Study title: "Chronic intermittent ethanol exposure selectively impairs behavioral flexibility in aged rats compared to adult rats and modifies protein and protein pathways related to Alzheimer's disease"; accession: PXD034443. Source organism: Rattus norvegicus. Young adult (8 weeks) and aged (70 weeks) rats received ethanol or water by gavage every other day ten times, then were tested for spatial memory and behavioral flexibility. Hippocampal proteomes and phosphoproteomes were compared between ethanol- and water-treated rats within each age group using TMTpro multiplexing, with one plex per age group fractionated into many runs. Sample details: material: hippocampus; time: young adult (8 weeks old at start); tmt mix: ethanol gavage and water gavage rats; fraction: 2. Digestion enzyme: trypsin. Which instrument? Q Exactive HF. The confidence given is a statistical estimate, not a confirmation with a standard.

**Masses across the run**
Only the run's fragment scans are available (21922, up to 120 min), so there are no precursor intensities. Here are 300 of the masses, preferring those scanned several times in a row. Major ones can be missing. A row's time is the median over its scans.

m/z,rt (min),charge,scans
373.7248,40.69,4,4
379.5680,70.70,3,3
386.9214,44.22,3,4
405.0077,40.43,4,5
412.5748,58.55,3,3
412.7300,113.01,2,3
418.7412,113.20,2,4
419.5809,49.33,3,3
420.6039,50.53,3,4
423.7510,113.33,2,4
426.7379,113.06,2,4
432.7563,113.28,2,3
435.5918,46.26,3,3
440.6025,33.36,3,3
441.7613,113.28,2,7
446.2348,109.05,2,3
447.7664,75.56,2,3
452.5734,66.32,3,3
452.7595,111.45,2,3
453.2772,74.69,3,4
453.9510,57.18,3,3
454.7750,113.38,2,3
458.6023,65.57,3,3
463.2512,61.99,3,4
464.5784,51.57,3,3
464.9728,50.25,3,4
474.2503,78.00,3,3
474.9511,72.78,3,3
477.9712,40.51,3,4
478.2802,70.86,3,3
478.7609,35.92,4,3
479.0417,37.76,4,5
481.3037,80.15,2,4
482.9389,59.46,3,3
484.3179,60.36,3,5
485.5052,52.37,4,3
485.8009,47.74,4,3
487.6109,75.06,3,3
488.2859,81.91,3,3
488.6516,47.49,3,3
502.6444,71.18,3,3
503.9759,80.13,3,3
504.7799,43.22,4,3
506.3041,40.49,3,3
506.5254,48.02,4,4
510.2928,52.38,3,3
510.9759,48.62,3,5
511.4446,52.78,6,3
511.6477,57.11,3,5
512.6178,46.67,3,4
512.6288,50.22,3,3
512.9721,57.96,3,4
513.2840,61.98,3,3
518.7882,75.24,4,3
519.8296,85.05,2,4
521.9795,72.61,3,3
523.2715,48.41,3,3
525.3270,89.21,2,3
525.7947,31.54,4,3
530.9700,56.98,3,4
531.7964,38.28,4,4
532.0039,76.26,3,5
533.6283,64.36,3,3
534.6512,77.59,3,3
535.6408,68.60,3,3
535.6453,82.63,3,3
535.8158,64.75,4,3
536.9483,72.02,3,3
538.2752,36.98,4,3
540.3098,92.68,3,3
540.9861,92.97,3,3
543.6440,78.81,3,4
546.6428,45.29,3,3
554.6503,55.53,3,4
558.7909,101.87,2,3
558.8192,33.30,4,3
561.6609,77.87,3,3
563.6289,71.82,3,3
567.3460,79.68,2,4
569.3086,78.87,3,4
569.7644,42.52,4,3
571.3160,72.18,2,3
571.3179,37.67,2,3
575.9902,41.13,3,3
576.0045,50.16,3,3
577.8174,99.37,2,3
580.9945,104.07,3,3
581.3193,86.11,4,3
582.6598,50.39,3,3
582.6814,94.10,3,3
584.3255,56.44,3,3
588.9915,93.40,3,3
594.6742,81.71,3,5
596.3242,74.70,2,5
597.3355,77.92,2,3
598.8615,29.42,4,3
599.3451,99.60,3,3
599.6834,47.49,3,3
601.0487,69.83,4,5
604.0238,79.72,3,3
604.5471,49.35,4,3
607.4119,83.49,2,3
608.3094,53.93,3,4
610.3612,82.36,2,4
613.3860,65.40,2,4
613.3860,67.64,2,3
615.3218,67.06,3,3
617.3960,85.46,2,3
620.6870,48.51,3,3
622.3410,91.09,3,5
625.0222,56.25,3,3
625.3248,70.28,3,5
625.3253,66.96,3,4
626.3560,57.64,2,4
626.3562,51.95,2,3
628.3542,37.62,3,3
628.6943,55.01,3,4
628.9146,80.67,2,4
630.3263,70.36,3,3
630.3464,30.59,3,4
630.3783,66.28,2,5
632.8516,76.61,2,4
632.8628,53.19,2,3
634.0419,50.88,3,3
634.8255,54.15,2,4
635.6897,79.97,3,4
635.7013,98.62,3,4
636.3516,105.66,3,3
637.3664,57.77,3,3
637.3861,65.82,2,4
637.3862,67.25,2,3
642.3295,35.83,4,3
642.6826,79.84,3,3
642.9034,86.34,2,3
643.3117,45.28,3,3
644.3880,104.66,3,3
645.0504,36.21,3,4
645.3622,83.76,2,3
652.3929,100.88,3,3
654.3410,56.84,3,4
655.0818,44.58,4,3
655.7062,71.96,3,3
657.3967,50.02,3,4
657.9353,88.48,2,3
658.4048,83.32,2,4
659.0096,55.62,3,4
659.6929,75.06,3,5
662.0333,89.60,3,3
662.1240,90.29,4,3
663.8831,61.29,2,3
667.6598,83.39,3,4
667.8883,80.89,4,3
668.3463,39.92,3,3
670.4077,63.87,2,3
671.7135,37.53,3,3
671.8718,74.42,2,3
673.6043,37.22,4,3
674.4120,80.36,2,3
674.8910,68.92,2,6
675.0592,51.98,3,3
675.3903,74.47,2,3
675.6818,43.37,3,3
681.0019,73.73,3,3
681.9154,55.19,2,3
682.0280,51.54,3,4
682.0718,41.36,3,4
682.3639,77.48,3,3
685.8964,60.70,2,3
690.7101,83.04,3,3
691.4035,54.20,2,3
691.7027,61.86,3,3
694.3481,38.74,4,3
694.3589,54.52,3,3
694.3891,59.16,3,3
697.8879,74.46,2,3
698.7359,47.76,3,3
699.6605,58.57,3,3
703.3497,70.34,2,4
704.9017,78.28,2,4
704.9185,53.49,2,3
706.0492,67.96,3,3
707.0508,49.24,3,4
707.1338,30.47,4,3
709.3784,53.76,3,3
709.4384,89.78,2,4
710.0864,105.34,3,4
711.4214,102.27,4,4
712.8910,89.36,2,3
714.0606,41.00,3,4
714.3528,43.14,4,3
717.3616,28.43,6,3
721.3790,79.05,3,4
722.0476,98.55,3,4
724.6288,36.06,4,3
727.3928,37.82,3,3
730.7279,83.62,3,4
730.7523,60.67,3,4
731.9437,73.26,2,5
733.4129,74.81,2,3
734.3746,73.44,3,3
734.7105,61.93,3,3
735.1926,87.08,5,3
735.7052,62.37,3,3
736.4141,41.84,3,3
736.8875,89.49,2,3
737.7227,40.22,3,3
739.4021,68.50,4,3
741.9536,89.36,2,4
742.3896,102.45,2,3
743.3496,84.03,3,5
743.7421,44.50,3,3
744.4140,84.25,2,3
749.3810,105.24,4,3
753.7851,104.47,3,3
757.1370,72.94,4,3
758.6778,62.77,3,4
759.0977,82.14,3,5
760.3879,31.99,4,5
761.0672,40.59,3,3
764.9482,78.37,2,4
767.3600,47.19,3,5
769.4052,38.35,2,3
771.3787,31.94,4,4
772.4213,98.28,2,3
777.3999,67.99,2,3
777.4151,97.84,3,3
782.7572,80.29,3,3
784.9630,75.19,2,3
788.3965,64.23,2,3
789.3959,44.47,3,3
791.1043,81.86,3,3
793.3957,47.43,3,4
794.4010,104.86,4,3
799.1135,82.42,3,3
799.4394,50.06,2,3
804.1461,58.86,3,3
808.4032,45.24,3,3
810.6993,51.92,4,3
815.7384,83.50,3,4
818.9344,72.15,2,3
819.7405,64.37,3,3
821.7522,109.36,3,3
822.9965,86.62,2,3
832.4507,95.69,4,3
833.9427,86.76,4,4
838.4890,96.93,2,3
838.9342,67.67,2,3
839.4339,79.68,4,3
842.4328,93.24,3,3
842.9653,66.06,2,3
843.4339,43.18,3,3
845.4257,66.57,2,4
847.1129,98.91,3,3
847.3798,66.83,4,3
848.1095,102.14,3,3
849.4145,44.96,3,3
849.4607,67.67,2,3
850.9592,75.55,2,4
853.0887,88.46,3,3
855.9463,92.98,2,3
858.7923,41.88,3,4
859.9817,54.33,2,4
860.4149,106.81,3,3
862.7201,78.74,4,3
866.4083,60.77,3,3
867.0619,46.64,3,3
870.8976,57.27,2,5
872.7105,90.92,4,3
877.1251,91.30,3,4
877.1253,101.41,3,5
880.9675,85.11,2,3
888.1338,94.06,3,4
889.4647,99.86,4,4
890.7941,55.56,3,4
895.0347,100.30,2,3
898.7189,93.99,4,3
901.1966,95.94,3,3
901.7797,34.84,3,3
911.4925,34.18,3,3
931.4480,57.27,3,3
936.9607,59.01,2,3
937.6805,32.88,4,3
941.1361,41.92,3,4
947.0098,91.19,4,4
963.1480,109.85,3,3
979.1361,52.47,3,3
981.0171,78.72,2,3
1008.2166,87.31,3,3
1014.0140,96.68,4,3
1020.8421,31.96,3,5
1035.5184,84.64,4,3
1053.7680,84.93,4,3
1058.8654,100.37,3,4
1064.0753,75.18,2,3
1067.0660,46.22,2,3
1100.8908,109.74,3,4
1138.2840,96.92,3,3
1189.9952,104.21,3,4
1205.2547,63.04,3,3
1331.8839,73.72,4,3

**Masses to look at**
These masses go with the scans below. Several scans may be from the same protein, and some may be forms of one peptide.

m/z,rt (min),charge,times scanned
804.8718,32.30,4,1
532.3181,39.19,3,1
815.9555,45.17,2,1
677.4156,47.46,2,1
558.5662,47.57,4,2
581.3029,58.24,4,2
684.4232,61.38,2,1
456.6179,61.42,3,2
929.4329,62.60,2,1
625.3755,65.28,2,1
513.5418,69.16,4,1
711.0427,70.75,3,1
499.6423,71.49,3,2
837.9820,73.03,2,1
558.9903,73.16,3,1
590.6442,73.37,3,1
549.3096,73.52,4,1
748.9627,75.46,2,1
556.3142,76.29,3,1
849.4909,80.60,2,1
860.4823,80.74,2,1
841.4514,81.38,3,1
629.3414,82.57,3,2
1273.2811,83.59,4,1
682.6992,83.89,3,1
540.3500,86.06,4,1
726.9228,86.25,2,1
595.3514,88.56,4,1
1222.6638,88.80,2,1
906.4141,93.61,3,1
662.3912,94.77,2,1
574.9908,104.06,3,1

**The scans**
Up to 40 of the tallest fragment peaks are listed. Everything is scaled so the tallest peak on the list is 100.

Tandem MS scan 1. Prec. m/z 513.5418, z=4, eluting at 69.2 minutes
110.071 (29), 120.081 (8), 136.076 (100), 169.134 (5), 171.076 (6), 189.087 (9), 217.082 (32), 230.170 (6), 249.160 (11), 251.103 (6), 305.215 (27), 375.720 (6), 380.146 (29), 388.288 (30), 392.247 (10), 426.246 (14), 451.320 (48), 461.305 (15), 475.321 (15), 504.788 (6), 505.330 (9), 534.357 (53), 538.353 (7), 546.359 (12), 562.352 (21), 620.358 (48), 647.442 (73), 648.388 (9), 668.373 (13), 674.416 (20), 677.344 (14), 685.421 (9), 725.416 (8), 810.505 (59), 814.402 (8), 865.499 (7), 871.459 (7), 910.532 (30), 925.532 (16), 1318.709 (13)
Rank 1: (tmtpro)-SLDIAEAHPQFSK(tmtpro)
Estimated probability: 99%
Protein: BR serine/threonine kinase 2 (Brsk2, A0A8I5ZLC7)
Identified fragments: 110.071: Imm-H; 120.081: Imm-F; 305.215: intact tag; 392.247: b1; 451.320: y1; 505.330: b2; 538.353: y2; 620.358: b3; 685.421: y3; 910.532: y5; 1318.709: y9
Apparently also in the isolation window: (tmtpro)-IGAQPVEIPPGR (3+), giving 426.246: y4; 475.321: b2; 546.359: b3; 668.373: y6; 674.416: b4

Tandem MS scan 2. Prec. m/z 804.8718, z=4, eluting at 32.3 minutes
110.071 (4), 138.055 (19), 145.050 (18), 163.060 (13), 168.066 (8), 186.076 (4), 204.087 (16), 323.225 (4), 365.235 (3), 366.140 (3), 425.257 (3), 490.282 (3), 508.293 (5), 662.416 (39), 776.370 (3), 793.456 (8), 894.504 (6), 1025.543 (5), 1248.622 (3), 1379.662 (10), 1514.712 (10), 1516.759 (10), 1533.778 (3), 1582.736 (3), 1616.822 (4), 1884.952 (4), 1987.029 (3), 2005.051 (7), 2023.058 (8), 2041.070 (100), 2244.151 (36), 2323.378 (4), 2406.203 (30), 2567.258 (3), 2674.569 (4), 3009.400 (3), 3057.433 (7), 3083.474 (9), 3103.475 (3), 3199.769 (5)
Rank 1: (tmtpro)-SVAHN(HexNAc2Hex6)MTMPNK(tmtpro)
Estimated probability: 90%
Protein: Gamma-aminobutyric acid receptor subunit alpha-1 (Gabra1, P62813) (or a close relative)
Identified fragments: 110.071: Imm-H; 138.055: ox HexNAc fragment; 168.066: ox HexNAc-2H2O; 186.076: ox HexNAc-H2O; 204.087: ox HexNAc; 366.140: ox HexHexNAc; 662.416: y3; 793.456: y4; 894.504: y5; 1025.543: y6; 2041.070: Y1; 2244.151: Y2; 2406.203: Y3

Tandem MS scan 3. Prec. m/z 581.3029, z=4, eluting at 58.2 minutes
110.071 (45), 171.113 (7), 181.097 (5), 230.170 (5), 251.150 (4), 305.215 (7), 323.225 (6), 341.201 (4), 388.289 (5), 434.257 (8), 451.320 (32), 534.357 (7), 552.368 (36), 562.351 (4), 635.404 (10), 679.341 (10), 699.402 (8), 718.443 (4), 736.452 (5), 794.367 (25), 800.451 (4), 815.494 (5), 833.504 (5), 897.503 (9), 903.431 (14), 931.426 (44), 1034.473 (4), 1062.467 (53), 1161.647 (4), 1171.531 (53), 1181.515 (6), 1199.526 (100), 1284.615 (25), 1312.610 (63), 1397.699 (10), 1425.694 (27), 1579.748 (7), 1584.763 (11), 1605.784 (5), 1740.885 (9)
Rank 1: (tmtpro)-C(cam)VDDHMHLIPTM(ox)TK(tmtpro)
Estimated probability: 99%
Protein: Protein FAM136A (Fam136a, B0BN94)
Identified fragments: 110.071: Imm-H; 251.150: HL internal; 305.215: intact tag; 341.201: y3-H2O++; 451.320: y1; 534.357: y2-H2O; 552.368: y2; 635.404: y3-CH4SO; 679.341: b3; 699.402: y3; 736.452: y4-CH4SO; 794.367: b4; 800.451: y4; 833.504: y5-CH4SO; 897.503: y5; 903.431: a5; 931.426: b5; 1034.473: a6; 1062.467: b6; 1171.531: a7; 1181.515: b7-H2O; 1199.526: b7; 1284.615: a8; 1312.610: b8; 1397.699: a9; 1425.694: b9; 1605.784: b11-H2O; 1740.885: y12-H2O

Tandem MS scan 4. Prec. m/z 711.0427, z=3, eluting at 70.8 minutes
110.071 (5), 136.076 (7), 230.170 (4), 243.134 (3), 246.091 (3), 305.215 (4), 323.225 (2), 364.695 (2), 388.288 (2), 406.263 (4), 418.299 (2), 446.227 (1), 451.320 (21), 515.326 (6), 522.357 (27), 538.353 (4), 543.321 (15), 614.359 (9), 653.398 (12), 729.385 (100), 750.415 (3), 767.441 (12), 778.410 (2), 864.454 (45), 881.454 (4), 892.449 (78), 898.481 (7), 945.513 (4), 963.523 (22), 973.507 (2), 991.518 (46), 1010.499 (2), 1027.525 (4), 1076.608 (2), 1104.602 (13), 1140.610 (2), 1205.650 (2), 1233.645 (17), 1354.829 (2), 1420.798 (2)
Rank 1: (tmtpro)-THADYVLEMNMAK(tmtpro)
Estimated probability: 99%
Protein: Thimet oligopeptidase (Thop1, P24155)
Identified fragments: 110.071: Imm-H; 136.076: Imm-Y; 243.134: LE internal; 246.091: MN internal; 305.215: intact tag; 406.263: b1; 451.320: y1; 515.326: a2; 522.357: y2; 543.321: b2; 614.359: b3; 653.398: y3; 729.385: b4; 750.415: y4-NH3; 767.441: y4; 864.454: a5; 881.454: y5-NH3; 892.449: b5; 898.481: y5; 963.523: a6; 973.507: b6-H2O; 991.518: b6; 1010.499: y6-NH3; 1027.525: y6; 1076.608: a7; 1104.602: b7; 1140.610: y7; 1205.650: a8; 1233.645: b8

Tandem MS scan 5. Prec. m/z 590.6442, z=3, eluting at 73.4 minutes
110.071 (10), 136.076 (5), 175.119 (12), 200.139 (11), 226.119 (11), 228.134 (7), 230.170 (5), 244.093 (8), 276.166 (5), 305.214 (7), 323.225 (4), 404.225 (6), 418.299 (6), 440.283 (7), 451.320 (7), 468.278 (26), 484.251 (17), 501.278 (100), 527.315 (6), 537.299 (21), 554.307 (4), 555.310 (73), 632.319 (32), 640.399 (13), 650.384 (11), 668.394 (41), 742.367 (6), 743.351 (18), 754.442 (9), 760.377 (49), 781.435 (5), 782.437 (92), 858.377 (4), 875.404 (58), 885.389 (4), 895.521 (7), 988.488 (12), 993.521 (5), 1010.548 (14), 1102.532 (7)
Rank 1: (tmtpro)-YSINIDQMPQTR
Estimated probability: 99%
Protein: Adhesion G protein-coupled receptor B1 (Adgrb1, C0HL12)
Identified fragments: 136.076: Imm-Y; 175.119: y1; 200.139: IN-CO internal; 226.119: PQ internal; 228.134: IN internal; 244.093: DQ internal; 276.166: y2; 305.214: intact tag; 404.225: y3; 440.283: a1; 468.278: b1; 484.251: y4-NH3; 501.278: y4; 527.315: a2; 537.299: b2-H2O; 555.310: b2; 632.319: y5; 640.399: a3; 650.384: b3-H2O; 668.394: b3; 742.367: y6-H2O; 743.351: y6-NH3; 754.442: a4; 760.377: y6; 782.437: b4; 858.377: y7-NH3; 875.404: y7; 895.521: b5; 988.488: y8; 993.521: b6-NH3; 1010.548: b6; 1102.532: y9

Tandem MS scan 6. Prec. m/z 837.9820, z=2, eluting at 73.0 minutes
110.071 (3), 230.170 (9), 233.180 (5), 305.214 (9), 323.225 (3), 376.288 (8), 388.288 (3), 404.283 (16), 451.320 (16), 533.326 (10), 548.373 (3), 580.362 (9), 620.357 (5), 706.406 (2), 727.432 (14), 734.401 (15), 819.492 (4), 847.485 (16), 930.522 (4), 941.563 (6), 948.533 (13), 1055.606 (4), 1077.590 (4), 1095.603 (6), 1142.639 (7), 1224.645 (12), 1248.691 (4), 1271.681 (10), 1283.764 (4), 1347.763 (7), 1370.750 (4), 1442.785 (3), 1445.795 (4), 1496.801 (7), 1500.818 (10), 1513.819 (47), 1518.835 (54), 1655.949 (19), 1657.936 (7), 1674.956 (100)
Rank 1: (tmtpro)-VESNLTFEK(tmtpro)
Estimated probability: 99%
Protein: Serpin family B member 9 (Serpinb9, A0A8I6A0T8)
Identified fragments: 305.214: intact tag; 376.288: a1; 404.283: b1; 451.320: y1; 533.326: b2; 580.362: y2; 620.357: b3; 706.406: a4; 727.432: y3; 734.401: b4; 819.492: a5; 847.485: b5; 930.522: b6-H2O; 941.563: y5; 948.533: b6; 1055.606: y6; 1077.590: b7-H2O; 1095.603: b7; 1142.639: y7; 1224.645: b8; 1271.681: y8; 1674.956: p

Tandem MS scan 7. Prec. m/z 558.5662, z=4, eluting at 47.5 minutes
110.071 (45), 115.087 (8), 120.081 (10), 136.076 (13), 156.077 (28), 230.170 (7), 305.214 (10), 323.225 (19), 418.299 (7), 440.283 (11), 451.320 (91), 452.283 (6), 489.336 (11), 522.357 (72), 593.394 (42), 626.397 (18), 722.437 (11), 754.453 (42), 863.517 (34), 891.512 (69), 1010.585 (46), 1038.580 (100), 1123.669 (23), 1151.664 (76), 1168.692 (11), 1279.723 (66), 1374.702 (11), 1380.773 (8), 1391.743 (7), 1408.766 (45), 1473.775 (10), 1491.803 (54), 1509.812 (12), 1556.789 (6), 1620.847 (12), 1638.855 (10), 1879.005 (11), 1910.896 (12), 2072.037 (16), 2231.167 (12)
Rank 1: (tmtpro)-IAHQHFIQETEAAK(tmtpro)
Estimated probability: 99%
Protein: Calsyntenin-2 (Clstn2, Q8VDA1)
Identified fragments: 110.071: Imm-H; 120.081: Imm-F; 305.214: intact tag; 418.299: b1; 451.320: y1; 489.336: b2; 522.357: y2; 593.394: y3; 626.397: b3; 722.437: y4; 754.453: b4; 863.517: a5; 891.512: b5; 1010.585: a6; 1038.580: b6; 1123.669: a7; 1151.664: b7; 1279.723: b8; 1380.773: a9; 1391.743: b9-NH3; 1408.766: b9; 1491.803: b10-H2O; 1509.812: b10; 1620.847: b11-H2O; 1638.855: b11

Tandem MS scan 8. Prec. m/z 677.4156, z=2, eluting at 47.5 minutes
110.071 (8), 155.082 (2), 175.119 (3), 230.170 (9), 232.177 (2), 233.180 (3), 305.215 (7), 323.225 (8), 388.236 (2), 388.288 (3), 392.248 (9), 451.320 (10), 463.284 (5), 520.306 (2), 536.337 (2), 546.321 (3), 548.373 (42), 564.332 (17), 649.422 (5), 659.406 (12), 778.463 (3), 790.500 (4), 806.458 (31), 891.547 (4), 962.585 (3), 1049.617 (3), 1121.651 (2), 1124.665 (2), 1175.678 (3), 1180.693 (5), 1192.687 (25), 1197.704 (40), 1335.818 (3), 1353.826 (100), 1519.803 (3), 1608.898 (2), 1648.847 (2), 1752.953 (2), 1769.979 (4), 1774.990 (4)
Rank 1: (tmtpro)-SATIEPK(tmtpro)
Estimated probability: 99%
Protein: Gamma-aminobutyric acid receptor subunit alpha-1 (Gabra1, P62813)
Identified fragments: 305.215: intact tag; 392.248: b1; 451.320: y1; 463.284: b2; 536.337: a3; 546.321: b3-H2O; 548.373: y2; 564.332: b3; 659.406: b4-H2O; 778.463: a5; 790.500: y4; 806.458: b5; 891.547: y5; 962.585: y6; 1353.826: p

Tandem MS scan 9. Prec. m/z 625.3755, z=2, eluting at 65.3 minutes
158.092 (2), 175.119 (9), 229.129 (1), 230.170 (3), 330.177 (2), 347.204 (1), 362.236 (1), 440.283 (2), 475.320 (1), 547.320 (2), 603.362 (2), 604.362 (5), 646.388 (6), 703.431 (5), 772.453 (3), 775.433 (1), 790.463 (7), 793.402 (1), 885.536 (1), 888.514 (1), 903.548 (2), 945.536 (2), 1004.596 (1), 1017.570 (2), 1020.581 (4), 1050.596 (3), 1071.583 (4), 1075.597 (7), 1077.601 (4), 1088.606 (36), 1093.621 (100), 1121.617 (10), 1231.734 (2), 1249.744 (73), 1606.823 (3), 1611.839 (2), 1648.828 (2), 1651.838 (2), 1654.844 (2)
Rank 1: (tmtpro)-GLEVSITAR
Estimated probability: 99%
Protein: Complement C3 (C3, P01026)
Identified fragments: 158.092: y1-NH3; 175.119: y1; 229.129: y2-NH3; 330.177: y3-NH3; 347.204: y3; 362.236: b1; 475.320: b2; 547.320: y5; 604.362: b3; 646.388: y6; 703.431: b4; 772.453: b5-H2O; 775.433: y7; 790.463: b5; 885.536: b6-H2O; 888.514: y8; 903.548: b6; 1004.596: b7; 1249.744: p

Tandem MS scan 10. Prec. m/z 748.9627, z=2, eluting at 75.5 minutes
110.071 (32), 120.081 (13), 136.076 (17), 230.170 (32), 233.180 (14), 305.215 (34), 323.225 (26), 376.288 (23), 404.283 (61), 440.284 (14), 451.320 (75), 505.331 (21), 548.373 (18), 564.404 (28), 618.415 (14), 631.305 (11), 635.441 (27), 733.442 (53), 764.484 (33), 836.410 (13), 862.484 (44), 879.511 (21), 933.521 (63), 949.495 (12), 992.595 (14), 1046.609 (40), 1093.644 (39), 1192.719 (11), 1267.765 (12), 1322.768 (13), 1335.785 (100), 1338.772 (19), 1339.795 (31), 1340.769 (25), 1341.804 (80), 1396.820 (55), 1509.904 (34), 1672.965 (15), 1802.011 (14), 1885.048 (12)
Rank 1: (tmtpro)-VTLDEAIK(tmtpro)
Estimated probability: 99%
Protein: V-type proton ATPase subunit D (Atp6v1d, A0A8I6A161)
Identified fragments: 305.215: intact tag; 376.288: a1; 404.283: b1; 451.320: y1; 505.331: b2; 564.404: y2; 618.415: b3; 635.441: y3; 733.442: b4; 764.484: y4; 862.484: b5; 879.511: y5; 933.521: b6; 992.595: y6; 1046.609: b7; 1093.644: y7

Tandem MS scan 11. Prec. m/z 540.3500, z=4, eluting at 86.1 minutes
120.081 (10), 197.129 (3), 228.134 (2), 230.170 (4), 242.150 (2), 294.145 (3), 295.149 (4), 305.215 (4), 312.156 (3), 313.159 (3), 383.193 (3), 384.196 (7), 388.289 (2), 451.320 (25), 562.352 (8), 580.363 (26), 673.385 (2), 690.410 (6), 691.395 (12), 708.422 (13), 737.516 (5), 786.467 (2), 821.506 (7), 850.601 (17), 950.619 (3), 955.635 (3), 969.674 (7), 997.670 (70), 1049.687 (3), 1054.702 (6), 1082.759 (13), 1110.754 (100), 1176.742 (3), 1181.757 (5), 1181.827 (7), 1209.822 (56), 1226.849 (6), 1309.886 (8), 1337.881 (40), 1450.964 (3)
Rank 1: (tmtpro)-K(tmtpro)LFLVQLQEK(tmtpro)
Estimated probability: 99%
Protein: Cleavage and polyadenylation specificity factor subunit 5 (Nudt21, Q4KM65)
Identified fragments: 120.081: Imm-F; 228.134: VQ internal; 242.150: QL internal; 305.215: intact tag; 451.320: y1; 562.352: y2-H2O; 580.363: y2; 690.410: y3-H2O; 691.395: y3-NH3; 708.422: y3; 737.516: b1; 821.506: y4; 850.601: b2; 969.674: a3; 997.670: b3; 1082.759: a4; 1110.754: b4; 1181.827: a5; 1209.822: b5; 1309.886: a6; 1337.881: b6; 1450.964: b7

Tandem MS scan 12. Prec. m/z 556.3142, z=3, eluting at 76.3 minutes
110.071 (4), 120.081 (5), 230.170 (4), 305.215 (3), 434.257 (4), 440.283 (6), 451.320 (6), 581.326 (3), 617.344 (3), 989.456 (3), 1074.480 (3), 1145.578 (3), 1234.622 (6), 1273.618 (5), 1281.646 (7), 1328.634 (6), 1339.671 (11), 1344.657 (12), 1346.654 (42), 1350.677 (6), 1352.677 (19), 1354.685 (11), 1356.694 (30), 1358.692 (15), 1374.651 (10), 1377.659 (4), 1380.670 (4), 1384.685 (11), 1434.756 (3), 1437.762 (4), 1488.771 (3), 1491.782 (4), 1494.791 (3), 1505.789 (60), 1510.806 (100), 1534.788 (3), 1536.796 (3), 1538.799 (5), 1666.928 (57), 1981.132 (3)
Rank 1: no peptide assigned

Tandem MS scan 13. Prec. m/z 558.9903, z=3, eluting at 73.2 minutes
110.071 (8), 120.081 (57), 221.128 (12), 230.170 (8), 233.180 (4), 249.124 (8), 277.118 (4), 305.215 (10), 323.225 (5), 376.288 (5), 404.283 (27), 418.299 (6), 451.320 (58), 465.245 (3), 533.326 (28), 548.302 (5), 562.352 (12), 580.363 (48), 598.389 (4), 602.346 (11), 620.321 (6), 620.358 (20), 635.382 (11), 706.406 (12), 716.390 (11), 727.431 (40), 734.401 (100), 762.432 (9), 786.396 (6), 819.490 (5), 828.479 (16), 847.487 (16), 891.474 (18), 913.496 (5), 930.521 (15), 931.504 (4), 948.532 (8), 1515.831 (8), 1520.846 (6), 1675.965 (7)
The same neutral mass as scan 6, at another charge and at about the same time. Recurring here: scan 6's b2, b3, b4, b5, b6, y1, y2 and y3.
Rank 1: (tmtpro)-VESNLTFEK(tmtpro)
Estimated probability: 99%
Protein: Serpin family B member 9 (Serpinb9, A0A8I6A0T8)
Identified fragments: 120.081: Imm-F; 221.128: TF-CO internal; 249.124: TF internal; 277.118: FE internal; 305.215: intact tag; 376.288: a1; 404.283: b1; 451.320: y1; 533.326: b2; 562.352: y2-H2O; 580.363: y2; 602.346: b3-H2O; 620.358: b3; 706.406: a4; 716.390: b4-H2O; 727.431: y3; 734.401: b4; 819.490: a5; 828.479: y4; 847.487: b5; 930.521: b6-H2O; 931.504: b6-NH3; 948.532: b6

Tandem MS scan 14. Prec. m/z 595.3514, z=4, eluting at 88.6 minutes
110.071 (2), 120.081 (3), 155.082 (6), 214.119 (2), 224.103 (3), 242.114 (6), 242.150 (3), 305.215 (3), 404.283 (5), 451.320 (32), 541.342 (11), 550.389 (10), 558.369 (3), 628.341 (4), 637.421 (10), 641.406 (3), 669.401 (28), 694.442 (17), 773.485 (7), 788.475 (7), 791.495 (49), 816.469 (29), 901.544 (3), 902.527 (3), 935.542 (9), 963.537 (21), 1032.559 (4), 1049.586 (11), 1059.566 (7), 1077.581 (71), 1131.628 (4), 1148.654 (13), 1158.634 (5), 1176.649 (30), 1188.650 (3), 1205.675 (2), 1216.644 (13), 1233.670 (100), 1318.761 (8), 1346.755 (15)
Rank 1: (tmtpro)-VHQFFNVGLIQPGSVK(tmtpro)
Estimated probability: 99%
Protein: Complement C3 (C3, P01026)
Identified fragments: 110.071: Imm-H; 120.081: Imm-F; 155.082: PG internal; 214.119: NV internal; 224.103: PGS-H2O internal; 242.114: PGS internal; 242.150: IQ internal; 305.215: intact tag; 404.283: b1; 451.320: y1; 541.342: b2; 550.389: y2; 637.421: y3; 641.406: a3; 669.401: b3; 694.442: y4; 773.485: y5-H2O; 788.475: a4; 791.495: y5; 816.469: b4; 901.544: y6-H2O; 902.527: y6-NH3; 935.542: a5; 963.537: b5; 1049.586: a6; 1059.566: b6-H2O; 1077.581: b6; 1148.654: a7; 1158.634: b7-H2O; 1176.649: b7; 1205.675: a8; 1216.644: b8-NH3; 1233.670: b8; 1318.761: a9; 1346.755: b9

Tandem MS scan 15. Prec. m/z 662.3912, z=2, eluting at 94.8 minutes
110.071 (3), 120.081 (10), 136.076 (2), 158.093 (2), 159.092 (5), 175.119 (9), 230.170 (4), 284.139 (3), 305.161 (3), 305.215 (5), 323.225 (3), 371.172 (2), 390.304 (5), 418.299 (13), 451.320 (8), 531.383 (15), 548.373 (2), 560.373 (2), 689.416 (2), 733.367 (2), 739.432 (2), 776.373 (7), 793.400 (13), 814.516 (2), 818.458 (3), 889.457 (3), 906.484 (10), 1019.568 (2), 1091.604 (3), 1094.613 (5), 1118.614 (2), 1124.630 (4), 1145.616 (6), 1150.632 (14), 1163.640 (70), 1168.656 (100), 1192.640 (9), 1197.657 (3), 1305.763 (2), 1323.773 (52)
Rank 1: (tmtpro)-ILPWSTFR
Estimated probability: 99%
Protein: DNA-directed RNA polymerase subunit (Polr2a, D4A5A6)
Identified fragments: 120.081: Imm-F; 158.093: y1-NH3; 159.092: Imm-W; 175.119: y1; 305.161: y2-NH3; 305.215: intact tag; 371.172: PWS internal; 390.304: a1; 418.299: b1; 531.383: b2; 776.373: y6-NH3; 793.400: y6; 814.516: b4; 889.457: y7-NH3; 906.484: y7; 1323.773: p

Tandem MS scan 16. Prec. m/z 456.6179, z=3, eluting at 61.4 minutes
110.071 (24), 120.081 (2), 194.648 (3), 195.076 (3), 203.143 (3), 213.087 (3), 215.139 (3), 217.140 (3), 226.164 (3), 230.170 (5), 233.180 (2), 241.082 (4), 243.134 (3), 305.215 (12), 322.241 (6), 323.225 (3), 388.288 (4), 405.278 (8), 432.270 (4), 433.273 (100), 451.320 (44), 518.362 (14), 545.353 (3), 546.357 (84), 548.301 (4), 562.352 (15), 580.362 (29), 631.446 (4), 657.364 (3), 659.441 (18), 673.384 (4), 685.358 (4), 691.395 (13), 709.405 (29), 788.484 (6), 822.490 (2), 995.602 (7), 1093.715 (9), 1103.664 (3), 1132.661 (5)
Rank 1: (tmtpro)-IAGLEEK(tmtpro)
Estimated probability: 90%
Protein: Rho GTPase activating protein 31 (Arhgap31, D4A987)
Identified fragments: 215.139: LE-CO internal; 226.164: y1++; 243.134: LE internal; 305.215: intact tag; 451.320: y1; 518.362: a3; 546.357: b3; 562.352: y2-H2O; 580.362: y2; 631.446: a4; 659.441: b4; 691.395: y3-H2O; 709.405: y3; 788.484: b5; 822.490: y4

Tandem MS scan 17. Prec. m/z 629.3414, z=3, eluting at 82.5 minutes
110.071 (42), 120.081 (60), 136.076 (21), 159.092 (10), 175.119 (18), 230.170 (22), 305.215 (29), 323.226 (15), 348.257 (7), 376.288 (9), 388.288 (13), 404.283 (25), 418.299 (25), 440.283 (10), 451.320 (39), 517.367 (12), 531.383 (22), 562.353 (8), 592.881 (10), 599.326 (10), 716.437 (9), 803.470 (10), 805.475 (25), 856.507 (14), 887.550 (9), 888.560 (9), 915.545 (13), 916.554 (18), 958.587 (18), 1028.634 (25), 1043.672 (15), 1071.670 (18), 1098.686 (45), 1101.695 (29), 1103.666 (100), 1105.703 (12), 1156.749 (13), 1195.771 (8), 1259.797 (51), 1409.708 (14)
Rank 1: no reliable match

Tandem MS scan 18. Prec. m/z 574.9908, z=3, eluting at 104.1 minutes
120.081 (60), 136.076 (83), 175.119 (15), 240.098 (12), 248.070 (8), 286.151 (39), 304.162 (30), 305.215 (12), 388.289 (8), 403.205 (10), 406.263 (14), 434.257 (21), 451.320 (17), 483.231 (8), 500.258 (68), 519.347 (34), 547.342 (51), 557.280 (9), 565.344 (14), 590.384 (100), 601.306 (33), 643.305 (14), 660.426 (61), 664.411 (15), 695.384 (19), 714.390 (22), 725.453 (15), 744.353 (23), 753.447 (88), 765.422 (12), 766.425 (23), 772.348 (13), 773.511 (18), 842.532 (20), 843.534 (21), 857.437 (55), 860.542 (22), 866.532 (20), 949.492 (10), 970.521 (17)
Rank 1: (tmtpro)-TLAYIITELDE(-h2o)R
Estimated probability: 30%
Runners-up: (tmtpro)-TLAYIITELD(-h2o)ER 25%; (tmtpro)-TLAYIITE(-h2o)LDER 25%; (tmtpro)-TLAYIIT(-h2o)ELDER 10%
The site of the modification is ambiguous.
Protein: V-type proton ATPase subunit D (Atp6v1d, A0A8I6A161)
Identified fragments (top candidate): 136.076: Imm-Y; 175.119: y1; 286.151: y2; 305.215: intact tag; 406.263: b1; 519.347: b2; 590.384: b3; 643.305: y5; 725.453: a4; 744.353: y6; 753.447: b4; 857.437: y7; 866.532: b5; 970.521: y8

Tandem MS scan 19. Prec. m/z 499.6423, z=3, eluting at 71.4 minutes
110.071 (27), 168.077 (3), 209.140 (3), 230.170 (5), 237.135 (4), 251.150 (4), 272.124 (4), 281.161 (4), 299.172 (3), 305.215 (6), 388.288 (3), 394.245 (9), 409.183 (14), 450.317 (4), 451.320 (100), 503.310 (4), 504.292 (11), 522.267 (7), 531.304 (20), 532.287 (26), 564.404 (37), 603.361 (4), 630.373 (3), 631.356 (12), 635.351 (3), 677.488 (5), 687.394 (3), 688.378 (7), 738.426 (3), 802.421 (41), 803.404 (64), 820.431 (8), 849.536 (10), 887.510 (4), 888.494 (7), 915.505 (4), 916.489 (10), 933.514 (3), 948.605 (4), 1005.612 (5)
Rank 1: QGLLHVGDIIK(tmtpro)
Estimated probability: 99%
Protein: MAGUK p55 subfamily member 2 (Mpp2, D3ZAA9)
Identified fragments: 110.071: Imm-H; 168.077: b2-H2O; 209.140: HV-CO internal; 237.135: HV internal; 251.150: LH internal; 272.124: VGD internal; 281.161: b3-H2O; 299.172: b3; 305.215: intact tag; 394.245: b4-H2O; 409.183: HVGD internal; 451.320: y1; 531.304: b5-H2O; 532.287: b5-NH3; 564.404: y2; 630.373: b6-H2O; 631.356: b6-NH3; 677.488: y3; 687.394: b7-H2O; 688.378: b7-NH3; 802.421: b8-H2O; 803.404: b8-NH3; 820.431: b8; 849.536: y5; 915.505: b9-H2O; 916.489: b9-NH3; 933.514: b9; 948.605: y6

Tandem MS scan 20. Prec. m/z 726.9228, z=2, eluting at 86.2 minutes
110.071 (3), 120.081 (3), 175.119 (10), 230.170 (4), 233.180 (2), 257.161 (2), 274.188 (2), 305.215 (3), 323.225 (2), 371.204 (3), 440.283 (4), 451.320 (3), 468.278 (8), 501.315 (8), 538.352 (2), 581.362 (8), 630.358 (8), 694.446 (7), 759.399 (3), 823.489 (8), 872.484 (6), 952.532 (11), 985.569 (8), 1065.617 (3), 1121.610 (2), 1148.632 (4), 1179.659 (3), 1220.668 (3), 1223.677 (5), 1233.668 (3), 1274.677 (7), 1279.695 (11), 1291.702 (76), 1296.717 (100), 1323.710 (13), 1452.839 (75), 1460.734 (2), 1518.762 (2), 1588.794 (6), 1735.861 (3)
Rank 1: (tmtpro)-YIIEELNVR
Estimated probability: 99%
Protein: Isoleucine--tRNA ligase, cytoplasmic (Iars1, F1LS86)
Identified fragments: 175.119: y1; 257.161: y2-NH3; 274.188: y2; 305.215: intact tag; 371.204: y3-NH3; 440.283: a1; 468.278: b1; 501.315: y4; 581.362: b2; 630.358: y5; 694.446: b3; 759.399: y6; 823.489: b4; 872.484: y7; 952.532: b5; 985.569: y8; 1065.617: b6; 1179.659: b7; 1452.839: p

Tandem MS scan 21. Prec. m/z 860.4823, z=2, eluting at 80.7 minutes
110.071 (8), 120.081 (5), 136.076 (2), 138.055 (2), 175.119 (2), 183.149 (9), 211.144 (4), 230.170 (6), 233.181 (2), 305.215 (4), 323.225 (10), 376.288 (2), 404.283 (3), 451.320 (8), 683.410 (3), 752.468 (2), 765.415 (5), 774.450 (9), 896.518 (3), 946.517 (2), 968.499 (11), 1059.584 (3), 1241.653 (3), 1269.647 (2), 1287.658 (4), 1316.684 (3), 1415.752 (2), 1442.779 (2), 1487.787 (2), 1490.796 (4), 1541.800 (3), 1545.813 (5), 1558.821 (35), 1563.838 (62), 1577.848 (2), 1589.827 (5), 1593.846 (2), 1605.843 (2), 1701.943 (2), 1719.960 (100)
Rank 1: (tmtpro)-VQEAVDAMVK(tmtpro) + a sodium ion in place of a proton (+21.982 Da) (site open)
Estimated probability: 40%
Runners-up: another sequence or form 60%
Protein: Protein FAM136A (Fam136a, B0BN94), if the peptide is right
Identified fragments: 305.215: intact tag; 376.288: a1; 404.283: b1; 451.320: y1; 752.468: y4; 968.499: b6; 1059.584: y7; 1241.653: a9; 1269.647: b9; 1316.684: y9; 1719.960: p

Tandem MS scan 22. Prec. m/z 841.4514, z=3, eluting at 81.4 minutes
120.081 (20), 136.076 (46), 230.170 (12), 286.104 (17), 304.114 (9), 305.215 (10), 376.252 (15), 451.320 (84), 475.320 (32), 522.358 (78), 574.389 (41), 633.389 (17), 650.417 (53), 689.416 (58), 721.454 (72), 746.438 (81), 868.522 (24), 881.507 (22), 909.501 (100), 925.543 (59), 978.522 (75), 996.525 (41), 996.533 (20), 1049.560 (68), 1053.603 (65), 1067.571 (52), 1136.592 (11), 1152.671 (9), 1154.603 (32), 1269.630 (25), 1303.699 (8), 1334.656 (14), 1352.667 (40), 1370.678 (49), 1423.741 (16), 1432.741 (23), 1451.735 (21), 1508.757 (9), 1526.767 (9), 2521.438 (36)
Rank 1: unassigned

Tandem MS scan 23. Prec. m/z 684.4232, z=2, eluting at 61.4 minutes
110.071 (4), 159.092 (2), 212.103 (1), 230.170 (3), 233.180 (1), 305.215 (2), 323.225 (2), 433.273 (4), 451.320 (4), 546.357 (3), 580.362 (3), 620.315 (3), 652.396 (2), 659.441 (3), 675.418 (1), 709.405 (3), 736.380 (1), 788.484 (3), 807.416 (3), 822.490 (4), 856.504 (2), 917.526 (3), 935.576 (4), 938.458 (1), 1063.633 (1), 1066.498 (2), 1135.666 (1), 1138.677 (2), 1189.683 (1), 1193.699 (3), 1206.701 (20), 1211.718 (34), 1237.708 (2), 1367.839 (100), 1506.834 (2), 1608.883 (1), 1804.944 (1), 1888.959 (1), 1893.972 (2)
The same neutral mass as scan 16, at another charge and at about the same time. The peaks in common include that scan's b3, b4, b5, y1, y2, y3 and y4.
Rank 1: (tmtpro)-IAGLEEK(tmtpro)
Estimated probability: 90%
Protein: Rho GTPase activating protein 31 (Arhgap31, D4A987)
Identified fragments: 305.215: intact tag; 451.320: y1; 546.357: b3; 580.362: y2; 659.441: b4; 675.418: p-H2O++; 709.405: y3; 788.484: b5; 822.490: y4; 917.526: b6; 1367.839: p
Apparently also in the isolation window: (tmtpro)-STNEAMEWM(ox)NSK(tmtpro) (3+), giving 652.396: y3; 736.380: b4; 807.416: b5; 938.458: b6

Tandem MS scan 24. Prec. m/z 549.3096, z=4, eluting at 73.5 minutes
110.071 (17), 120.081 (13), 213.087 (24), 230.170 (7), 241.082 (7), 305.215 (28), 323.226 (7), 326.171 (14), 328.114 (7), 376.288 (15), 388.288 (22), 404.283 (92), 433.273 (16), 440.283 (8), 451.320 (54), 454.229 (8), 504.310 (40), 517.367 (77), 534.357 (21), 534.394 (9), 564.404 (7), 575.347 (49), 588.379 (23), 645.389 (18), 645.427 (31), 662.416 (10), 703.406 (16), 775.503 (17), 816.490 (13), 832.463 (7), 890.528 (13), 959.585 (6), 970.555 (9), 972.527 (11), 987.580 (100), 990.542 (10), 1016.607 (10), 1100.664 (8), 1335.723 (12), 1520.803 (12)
Rank 1: (tmtpro)-QAAVGQGDFSLLDHK(tmtpro)
Estimated probability: 99%
Protein: Thymidine phosphorylase (Sco2, A0A8I5ZWG1)
Identified fragments: 110.071: Imm-H; 120.081: Imm-F; 305.215: intact tag; 433.273: b1; 451.320: y1; 504.310: b2; 575.347: b3; 588.379: y2; 703.406: y3; 816.490: y4; 1016.607: y6; 1335.723: y9; 1520.803: y11

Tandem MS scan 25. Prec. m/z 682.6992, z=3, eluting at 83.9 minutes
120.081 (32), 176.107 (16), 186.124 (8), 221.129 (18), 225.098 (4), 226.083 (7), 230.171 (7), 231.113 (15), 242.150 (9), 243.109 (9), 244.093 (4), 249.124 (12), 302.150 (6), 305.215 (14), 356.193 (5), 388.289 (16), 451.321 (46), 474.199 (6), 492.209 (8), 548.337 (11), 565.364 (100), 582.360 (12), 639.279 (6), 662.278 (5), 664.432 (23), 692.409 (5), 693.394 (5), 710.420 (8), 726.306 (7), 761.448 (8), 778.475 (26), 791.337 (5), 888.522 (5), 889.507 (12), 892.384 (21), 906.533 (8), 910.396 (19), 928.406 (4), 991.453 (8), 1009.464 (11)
Rank 1: FTAGDFSTTVIQNVNK(tmtpro)
Estimated probability: 99%
Protein: V-type proton ATPase subunit D (Atp6v1d, A0A8I6A161)
Identified fragments: 120.081: Imm-F; 221.129: a2; 231.113: b2-H2O; 242.150: IQ internal; 243.109: QN internal; 244.093: AGD internal; 249.124: b2; 302.150: b3-H2O; 305.215: intact tag; 356.193: IQN internal; 451.321: y1; 474.199: b5-H2O; 492.209: b5; 548.337: y2-NH3; 565.364: y2; 639.279: b6; 664.432: y3; 726.306: b7; 761.448: y4-NH3; 778.475: y4; 889.507: y5-NH3; 906.533: y5; 910.396: b9-H2O; 928.406: b9; 1009.464: b10-H2O

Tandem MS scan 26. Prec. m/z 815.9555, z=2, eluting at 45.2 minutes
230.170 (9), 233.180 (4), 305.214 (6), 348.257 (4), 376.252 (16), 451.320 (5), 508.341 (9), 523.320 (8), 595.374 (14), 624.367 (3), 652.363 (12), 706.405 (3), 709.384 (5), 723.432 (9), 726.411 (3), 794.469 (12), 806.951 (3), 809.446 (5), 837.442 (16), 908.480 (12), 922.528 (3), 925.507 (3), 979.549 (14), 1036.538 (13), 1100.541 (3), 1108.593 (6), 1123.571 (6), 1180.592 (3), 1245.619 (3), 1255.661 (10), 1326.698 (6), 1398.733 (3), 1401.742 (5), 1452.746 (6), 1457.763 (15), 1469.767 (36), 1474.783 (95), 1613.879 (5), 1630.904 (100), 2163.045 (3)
Rank 1: (tmtpro)-AFEGQAQSGK(tmtpro)
Estimated probability: 99%
Protein: a variant or close relative of Solute carrier family 2, facilitated glucose transporter member 3 (Slc2a3, Q07647)
Identified fragments: 305.214: intact tag; 348.257: a1; 376.252: b1; 451.320: y1; 508.341: y2; 523.320: b2; 595.374: y3; 624.367: a3; 652.363: b3; 706.405: y4-NH3; 709.384: b4; 723.432: y4; 794.469: y5; 806.951: p-H2O++; 809.446: a5; 837.442: b5; 908.480: b6; 922.528: y6; 979.549: y7; 1036.538: b7; 1108.593: y8; 1123.571: b8; 1180.592: b9; 1255.661: y9; 1630.904: p

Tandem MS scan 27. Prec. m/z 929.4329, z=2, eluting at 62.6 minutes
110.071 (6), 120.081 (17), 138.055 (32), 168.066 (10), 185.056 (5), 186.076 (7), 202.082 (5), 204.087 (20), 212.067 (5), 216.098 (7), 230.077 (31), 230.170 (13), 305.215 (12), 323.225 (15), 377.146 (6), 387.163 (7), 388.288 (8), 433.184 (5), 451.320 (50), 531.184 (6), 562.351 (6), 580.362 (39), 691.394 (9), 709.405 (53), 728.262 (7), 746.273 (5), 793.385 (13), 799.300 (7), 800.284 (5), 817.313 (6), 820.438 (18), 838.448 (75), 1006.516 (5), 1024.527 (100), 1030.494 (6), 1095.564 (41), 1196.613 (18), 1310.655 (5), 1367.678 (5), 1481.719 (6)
Rank 1: DNFGGGNTAWEEEK(tmtpro)
Estimated probability: 99%
Protein: Protein disulfide isomerase Creld1 (Creld1, Q4V7F2)
Identified fragments: 120.081: Imm-F; 202.082: a2; 212.067: b2-H2O; 216.098: NT internal; 230.077: b2; 305.215: intact tag; 377.146: b3; 451.320: y1; 531.184: b6-NH3; 562.351: y2-H2O; 580.362: y2; 691.394: y3-H2O; 709.405: y3; 746.273: b8-NH3; 817.313: b9-NH3; 820.438: y4-H2O; 838.448: y4; 1006.516: y5-H2O; 1024.527: y5; 1095.564: y6; 1196.613: y7; 1310.655: y8; 1367.678: y9; 1481.719: y11

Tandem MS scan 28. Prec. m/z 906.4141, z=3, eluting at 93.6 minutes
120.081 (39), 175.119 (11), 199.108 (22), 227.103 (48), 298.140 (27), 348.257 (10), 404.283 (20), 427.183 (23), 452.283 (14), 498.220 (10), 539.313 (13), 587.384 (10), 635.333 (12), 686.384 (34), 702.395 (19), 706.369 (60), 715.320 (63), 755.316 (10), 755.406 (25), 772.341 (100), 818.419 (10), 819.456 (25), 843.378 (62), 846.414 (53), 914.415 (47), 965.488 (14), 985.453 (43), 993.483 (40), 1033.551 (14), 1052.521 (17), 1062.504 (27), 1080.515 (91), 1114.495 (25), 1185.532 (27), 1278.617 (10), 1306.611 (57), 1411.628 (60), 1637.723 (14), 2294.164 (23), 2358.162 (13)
Rank 1: (tmtpro)-FSFC(cam)FSPEPEAEAAAGPGPC(cam)ER
Estimated probability: 99%
Protein: Sequestosome-1 (Sqstm1, O08623)
Identified fragments: 120.081: Imm-F; 175.119: y1; 199.108: PE-CO internal; 227.103: PE internal; 298.140: PEA internal; 427.183: EPEA internal; 452.283: b1; 498.220: PEAEA internal; 539.313: b2; 686.384: b3; 715.320: y6; 755.316: y7-NH3; 772.341: y7; 818.419: a4; 843.378: y8; 846.414: b4; 914.415: y9; 965.488: a5; 985.453: y10; 993.483: b5; 1052.521: a6; 1062.504: b6-H2O; 1080.515: b6; 1114.495: y11; 1185.532: y12; 1278.617: a8; 1306.611: b8; 1411.628: y14; 1637.723: y16
Apparently also in the isolation window: (tmtpro)-SGDAAIVDMVPGK(tmtpro)PM(ox)C(cam)VESFSDYPPLGR (4+), giving 635.333: b4; 702.395: y6; 706.369: b5; 819.456: b6; 1033.551: b8

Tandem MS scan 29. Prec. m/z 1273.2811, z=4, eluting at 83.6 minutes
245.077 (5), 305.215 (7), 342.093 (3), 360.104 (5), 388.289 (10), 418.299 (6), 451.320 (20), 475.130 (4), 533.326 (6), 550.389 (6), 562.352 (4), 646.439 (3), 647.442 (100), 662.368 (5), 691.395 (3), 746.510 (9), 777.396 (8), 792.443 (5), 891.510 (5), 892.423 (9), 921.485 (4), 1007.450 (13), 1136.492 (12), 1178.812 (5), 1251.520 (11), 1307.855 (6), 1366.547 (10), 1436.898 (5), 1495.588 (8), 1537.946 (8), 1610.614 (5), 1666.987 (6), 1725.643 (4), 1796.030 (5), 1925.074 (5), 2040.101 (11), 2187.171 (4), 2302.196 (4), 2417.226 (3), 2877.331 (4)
Rank 1: (tmtpro)-LDEDDDEDDEDDEDDEDDDDDDFDEEETEEK(tmtpro)VPVK(tmtpro)
Estimated probability: 99%
Protein: Nucleophosmin (Npm1, P13084)
Identified fragments: 245.077: DE internal; 305.215: intact tag; 342.093: DED-H2O internal; 360.104: DED internal; 418.299: b1; 451.320: y1; 475.130: DEDD internal; 533.326: b2; 550.389: y2; 562.352: EK(tmtpro) internal; 647.442: y3; 662.368: b3; 691.395: EEK(tmtpro) internal; 746.510: y4; 777.396: b4; 792.443: TEEK(tmtpro) internal; 892.423: b5; 1007.450: b6; 1136.492: b7; 1178.812: y5; 1251.520: b8; 1307.855: y6; 1366.547: b9; 1436.898: y7; 1495.588: b10; 1537.946: y8; 1610.614: b11; 1666.987: y9; 1725.643: b12; 1796.030: y10; 1925.074: y11; 2040.101: y12; 2187.171: y13; 2302.196: y14; 2417.226: y15; 2877.331: y19

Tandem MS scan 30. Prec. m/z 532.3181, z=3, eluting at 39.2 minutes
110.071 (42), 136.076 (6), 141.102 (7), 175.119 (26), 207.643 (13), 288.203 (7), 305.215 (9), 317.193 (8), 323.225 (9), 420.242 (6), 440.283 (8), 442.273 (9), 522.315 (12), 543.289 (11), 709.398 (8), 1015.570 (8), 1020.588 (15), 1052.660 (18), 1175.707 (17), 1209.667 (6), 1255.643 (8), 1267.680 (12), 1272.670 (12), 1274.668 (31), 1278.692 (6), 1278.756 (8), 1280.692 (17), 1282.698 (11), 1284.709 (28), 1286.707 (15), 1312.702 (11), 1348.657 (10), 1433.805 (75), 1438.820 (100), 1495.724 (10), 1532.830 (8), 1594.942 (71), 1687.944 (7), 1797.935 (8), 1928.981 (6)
Rank 1: (tmtpro)-DSLK(tmtpro)PEAAR
Estimated probability: 90%
Protein: Thimet oligopeptidase (Thop1, P24155)
Identified fragments: 175.119: y1; 305.215: intact tag; 317.193: y3; 420.242: b1; 543.289: y5; 1052.660: b4; 1175.707: y8; 1278.756: b6; 1594.942: p

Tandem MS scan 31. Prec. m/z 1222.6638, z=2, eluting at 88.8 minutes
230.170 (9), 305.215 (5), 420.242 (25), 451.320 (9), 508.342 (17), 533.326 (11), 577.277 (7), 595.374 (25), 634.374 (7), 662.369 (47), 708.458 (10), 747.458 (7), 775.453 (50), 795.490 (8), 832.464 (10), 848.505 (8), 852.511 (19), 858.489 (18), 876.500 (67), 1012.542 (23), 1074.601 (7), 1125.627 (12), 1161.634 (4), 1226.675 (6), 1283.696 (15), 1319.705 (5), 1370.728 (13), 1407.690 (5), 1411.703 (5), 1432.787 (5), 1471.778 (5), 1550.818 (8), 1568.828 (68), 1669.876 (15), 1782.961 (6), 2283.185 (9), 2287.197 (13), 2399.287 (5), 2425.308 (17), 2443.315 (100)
Rank 1: (tmtpro)-DLELTPTSGTLC(cam)GSLSGK(tmtpro)
Estimated probability: 99%
Protein: MAGUK p55 subfamily member 2 (Mpp2, D3ZAA9)
Identified fragments: 305.215: intact tag; 420.242: b1; 451.320: y1; 508.342: y2; 533.326: b2; 595.374: y3; 634.374: a3; 662.369: b3; 708.458: y4; 747.458: a4; 775.453: b4; 795.490: y5; 848.505: a5; 852.511: y6; 858.489: b5-H2O; 876.500: b5; 1012.542: y7; 1074.601: b7; 1125.627: y8; 1161.634: b8; 1226.675: y9; 1283.696: y10; 1319.705: b10; 1370.728: y11; 1432.787: b11; 1471.778: y12; 1550.818: y13-H2O; 1568.828: y13; 1669.876: y14; 1782.961: y15

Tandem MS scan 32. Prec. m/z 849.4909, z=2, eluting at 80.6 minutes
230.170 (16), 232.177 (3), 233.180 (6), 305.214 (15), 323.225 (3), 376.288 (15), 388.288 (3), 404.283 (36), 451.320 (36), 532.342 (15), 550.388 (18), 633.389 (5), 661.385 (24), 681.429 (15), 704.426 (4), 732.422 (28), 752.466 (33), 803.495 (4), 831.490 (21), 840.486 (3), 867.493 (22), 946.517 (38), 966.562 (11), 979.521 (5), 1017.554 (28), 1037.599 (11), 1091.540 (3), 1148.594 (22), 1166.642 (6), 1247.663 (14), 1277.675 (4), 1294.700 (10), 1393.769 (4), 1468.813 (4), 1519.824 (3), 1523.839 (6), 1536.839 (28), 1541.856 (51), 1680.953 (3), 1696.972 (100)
Rank 1: (tmtpro)-VQEAVDAMVK(tmtpro)
Estimated probability: 99%
Protein: Protein FAM136A (Fam136a, B0BN94)
Identified fragments: 305.214: intact tag; 376.288: a1; 404.283: b1; 451.320: y1; 532.342: b2; 550.388: y2; 633.389: a3; 661.385: b3; 681.429: y3; 704.426: a4; 732.422: b4; 752.466: y4; 803.495: a5; 831.490: b5; 840.486: p-H2O++; 867.493: y5; 946.517: b6; 966.562: y6; 1017.554: b7; 1037.599: y7; 1148.594: b8; 1166.642: y8; 1247.663: b9; 1277.675: y9-NH3; 1294.700: y9

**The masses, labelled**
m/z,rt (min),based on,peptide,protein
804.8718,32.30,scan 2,(tmtpro)-SVAHN(HexNAc2Hex6)MTMPNK(tmtpro),Gabra1 (or a close relative)
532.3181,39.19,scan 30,(tmtpro)-DSLK(tmtpro)PEAAR,Thop1
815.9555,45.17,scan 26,(tmtpro)-AFEGQAQSGK(tmtpro),a variant or close relative of Slc2a3
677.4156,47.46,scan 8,(tmtpro)-SATIEPK(tmtpro),Gabra1
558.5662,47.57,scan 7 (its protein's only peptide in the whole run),(tmtpro)-IAHQHFIQETEAAK(tmtpro),Clstn2 (rests on one peptide)
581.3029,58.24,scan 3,(tmtpro)-C(cam)VDDHMHLIPTM(ox)TK(tmtpro),Fam136a
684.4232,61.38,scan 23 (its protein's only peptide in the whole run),(tmtpro)-IAGLEEK(tmtpro),Arhgap31 (rests on one peptide)
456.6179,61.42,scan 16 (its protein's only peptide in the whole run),(tmtpro)-IAGLEEK(tmtpro),Arhgap31 (rests on one peptide)
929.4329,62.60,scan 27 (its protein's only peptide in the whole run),DNFGGGNTAWEEEK(tmtpro),Creld1 (rests on one peptide)
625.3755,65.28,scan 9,(tmtpro)-GLEVSITAR,C3
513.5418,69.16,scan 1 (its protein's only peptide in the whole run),(tmtpro)-SLDIAEAHPQFSK(tmtpro),Brsk2 (rests on one peptide)
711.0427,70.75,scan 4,(tmtpro)-THADYVLEMNMAK(tmtpro),Thop1
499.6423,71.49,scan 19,QGLLHVGDIIK(tmtpro),Mpp2
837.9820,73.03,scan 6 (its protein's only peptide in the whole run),(tmtpro)-VESNLTFEK(tmtpro),Serpinb9 (rests on one peptide)
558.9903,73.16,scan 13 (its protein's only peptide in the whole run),(tmtpro)-VESNLTFEK(tmtpro),Serpinb9 (rests on one peptide)
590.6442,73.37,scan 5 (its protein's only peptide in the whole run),(tmtpro)-YSINIDQMPQTR,Adgrb1 (rests on one peptide)
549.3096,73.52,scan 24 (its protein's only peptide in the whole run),(tmtpro)-QAAVGQGDFSLLDHK(tmtpro),Sco2 (rests on one peptide)
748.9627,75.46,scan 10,(tmtpro)-VTLDEAIK(tmtpro),Atp6v1d
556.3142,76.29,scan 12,not assigned,-
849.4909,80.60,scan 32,(tmtpro)-VQEAVDAMVK(tmtpro),Fam136a
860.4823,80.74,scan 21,"(tmtpro)-VQEAVDAMVK(tmtpro) and a sodium ion in place of a proton (+21.982 Da), position not fixed by the fragments (only a guess)","Fam136a, if the peptide is right"
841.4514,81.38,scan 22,not assigned,-
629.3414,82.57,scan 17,not assigned,-
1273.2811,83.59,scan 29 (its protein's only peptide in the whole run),(tmtpro)-LDEDDDEDDEDDEDDEDDDDDDFDEEETEEK(tmtpro)VPVK(tmtpro),Npm1 (rests on one peptide)
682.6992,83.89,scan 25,FTAGDFSTTVIQNVNK(tmtpro),Atp6v1d
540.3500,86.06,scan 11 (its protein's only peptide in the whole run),(tmtpro)-K(tmtpro)LFLVQLQEK(tmtpro),Nudt21 (rests on one peptide)
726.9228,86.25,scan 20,(tmtpro)-YIIEELNVR,Iars1
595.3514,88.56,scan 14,(tmtpro)-VHQFFNVGLIQPGSVK(tmtpro),C3
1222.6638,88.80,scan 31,(tmtpro)-DLELTPTSGTLC(cam)GSLSGK(tmtpro),Mpp2
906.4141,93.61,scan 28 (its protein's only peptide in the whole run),(tmtpro)-FSFC(cam)FSPEPEAEAAAGPGPC(cam)ER,Sqstm1 (rests on one peptide)
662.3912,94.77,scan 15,(tmtpro)-ILPWSTFR,Polr2a
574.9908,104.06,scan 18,(tmtpro)-TLAYIITELDE(-h2o)R (site uncertain),Atp6v1d

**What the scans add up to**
- Scans 2 and 8: 2 peptides of Gamma-aminobutyric acid receptor subunit alpha-1 (Gabra1, P62813). These scans cover residues 133-143 and 391-397 of its 455 residues. 1 of the peptides could also come from a close relative.
- Scans 3 and 32: 2 peptides of Protein FAM136A (Fam136a, B0BN94). These scans cover residues 9-18 and 114-127 of its 138 residues. Scan 21 may belong here too.
- Scans 4 and 30: 2 peptides of Thimet oligopeptidase (Thop1, P24155). These scans cover residues 132-140 and 274-286 of its 687 residues.
- Scans 9 and 14: 2 peptides of Complement C3 (C3, P01026). These scans cover residues 250-258 and 1463-1478 of its 1663 residues.
- Scans 10, 18 and 25: 3 peptides of V-type proton ATPase subunit D (Atp6v1d, A0A8I6A161). These scans cover residues 74-89, 156-163 and 183-194 of its 247 residues.
- Scans 19 and 31: 2 peptides of MAGUK p55 subfamily member 2 (Mpp2, D3ZAA9). These scans cover residues 176-186 and 299-316 of its 552 residues.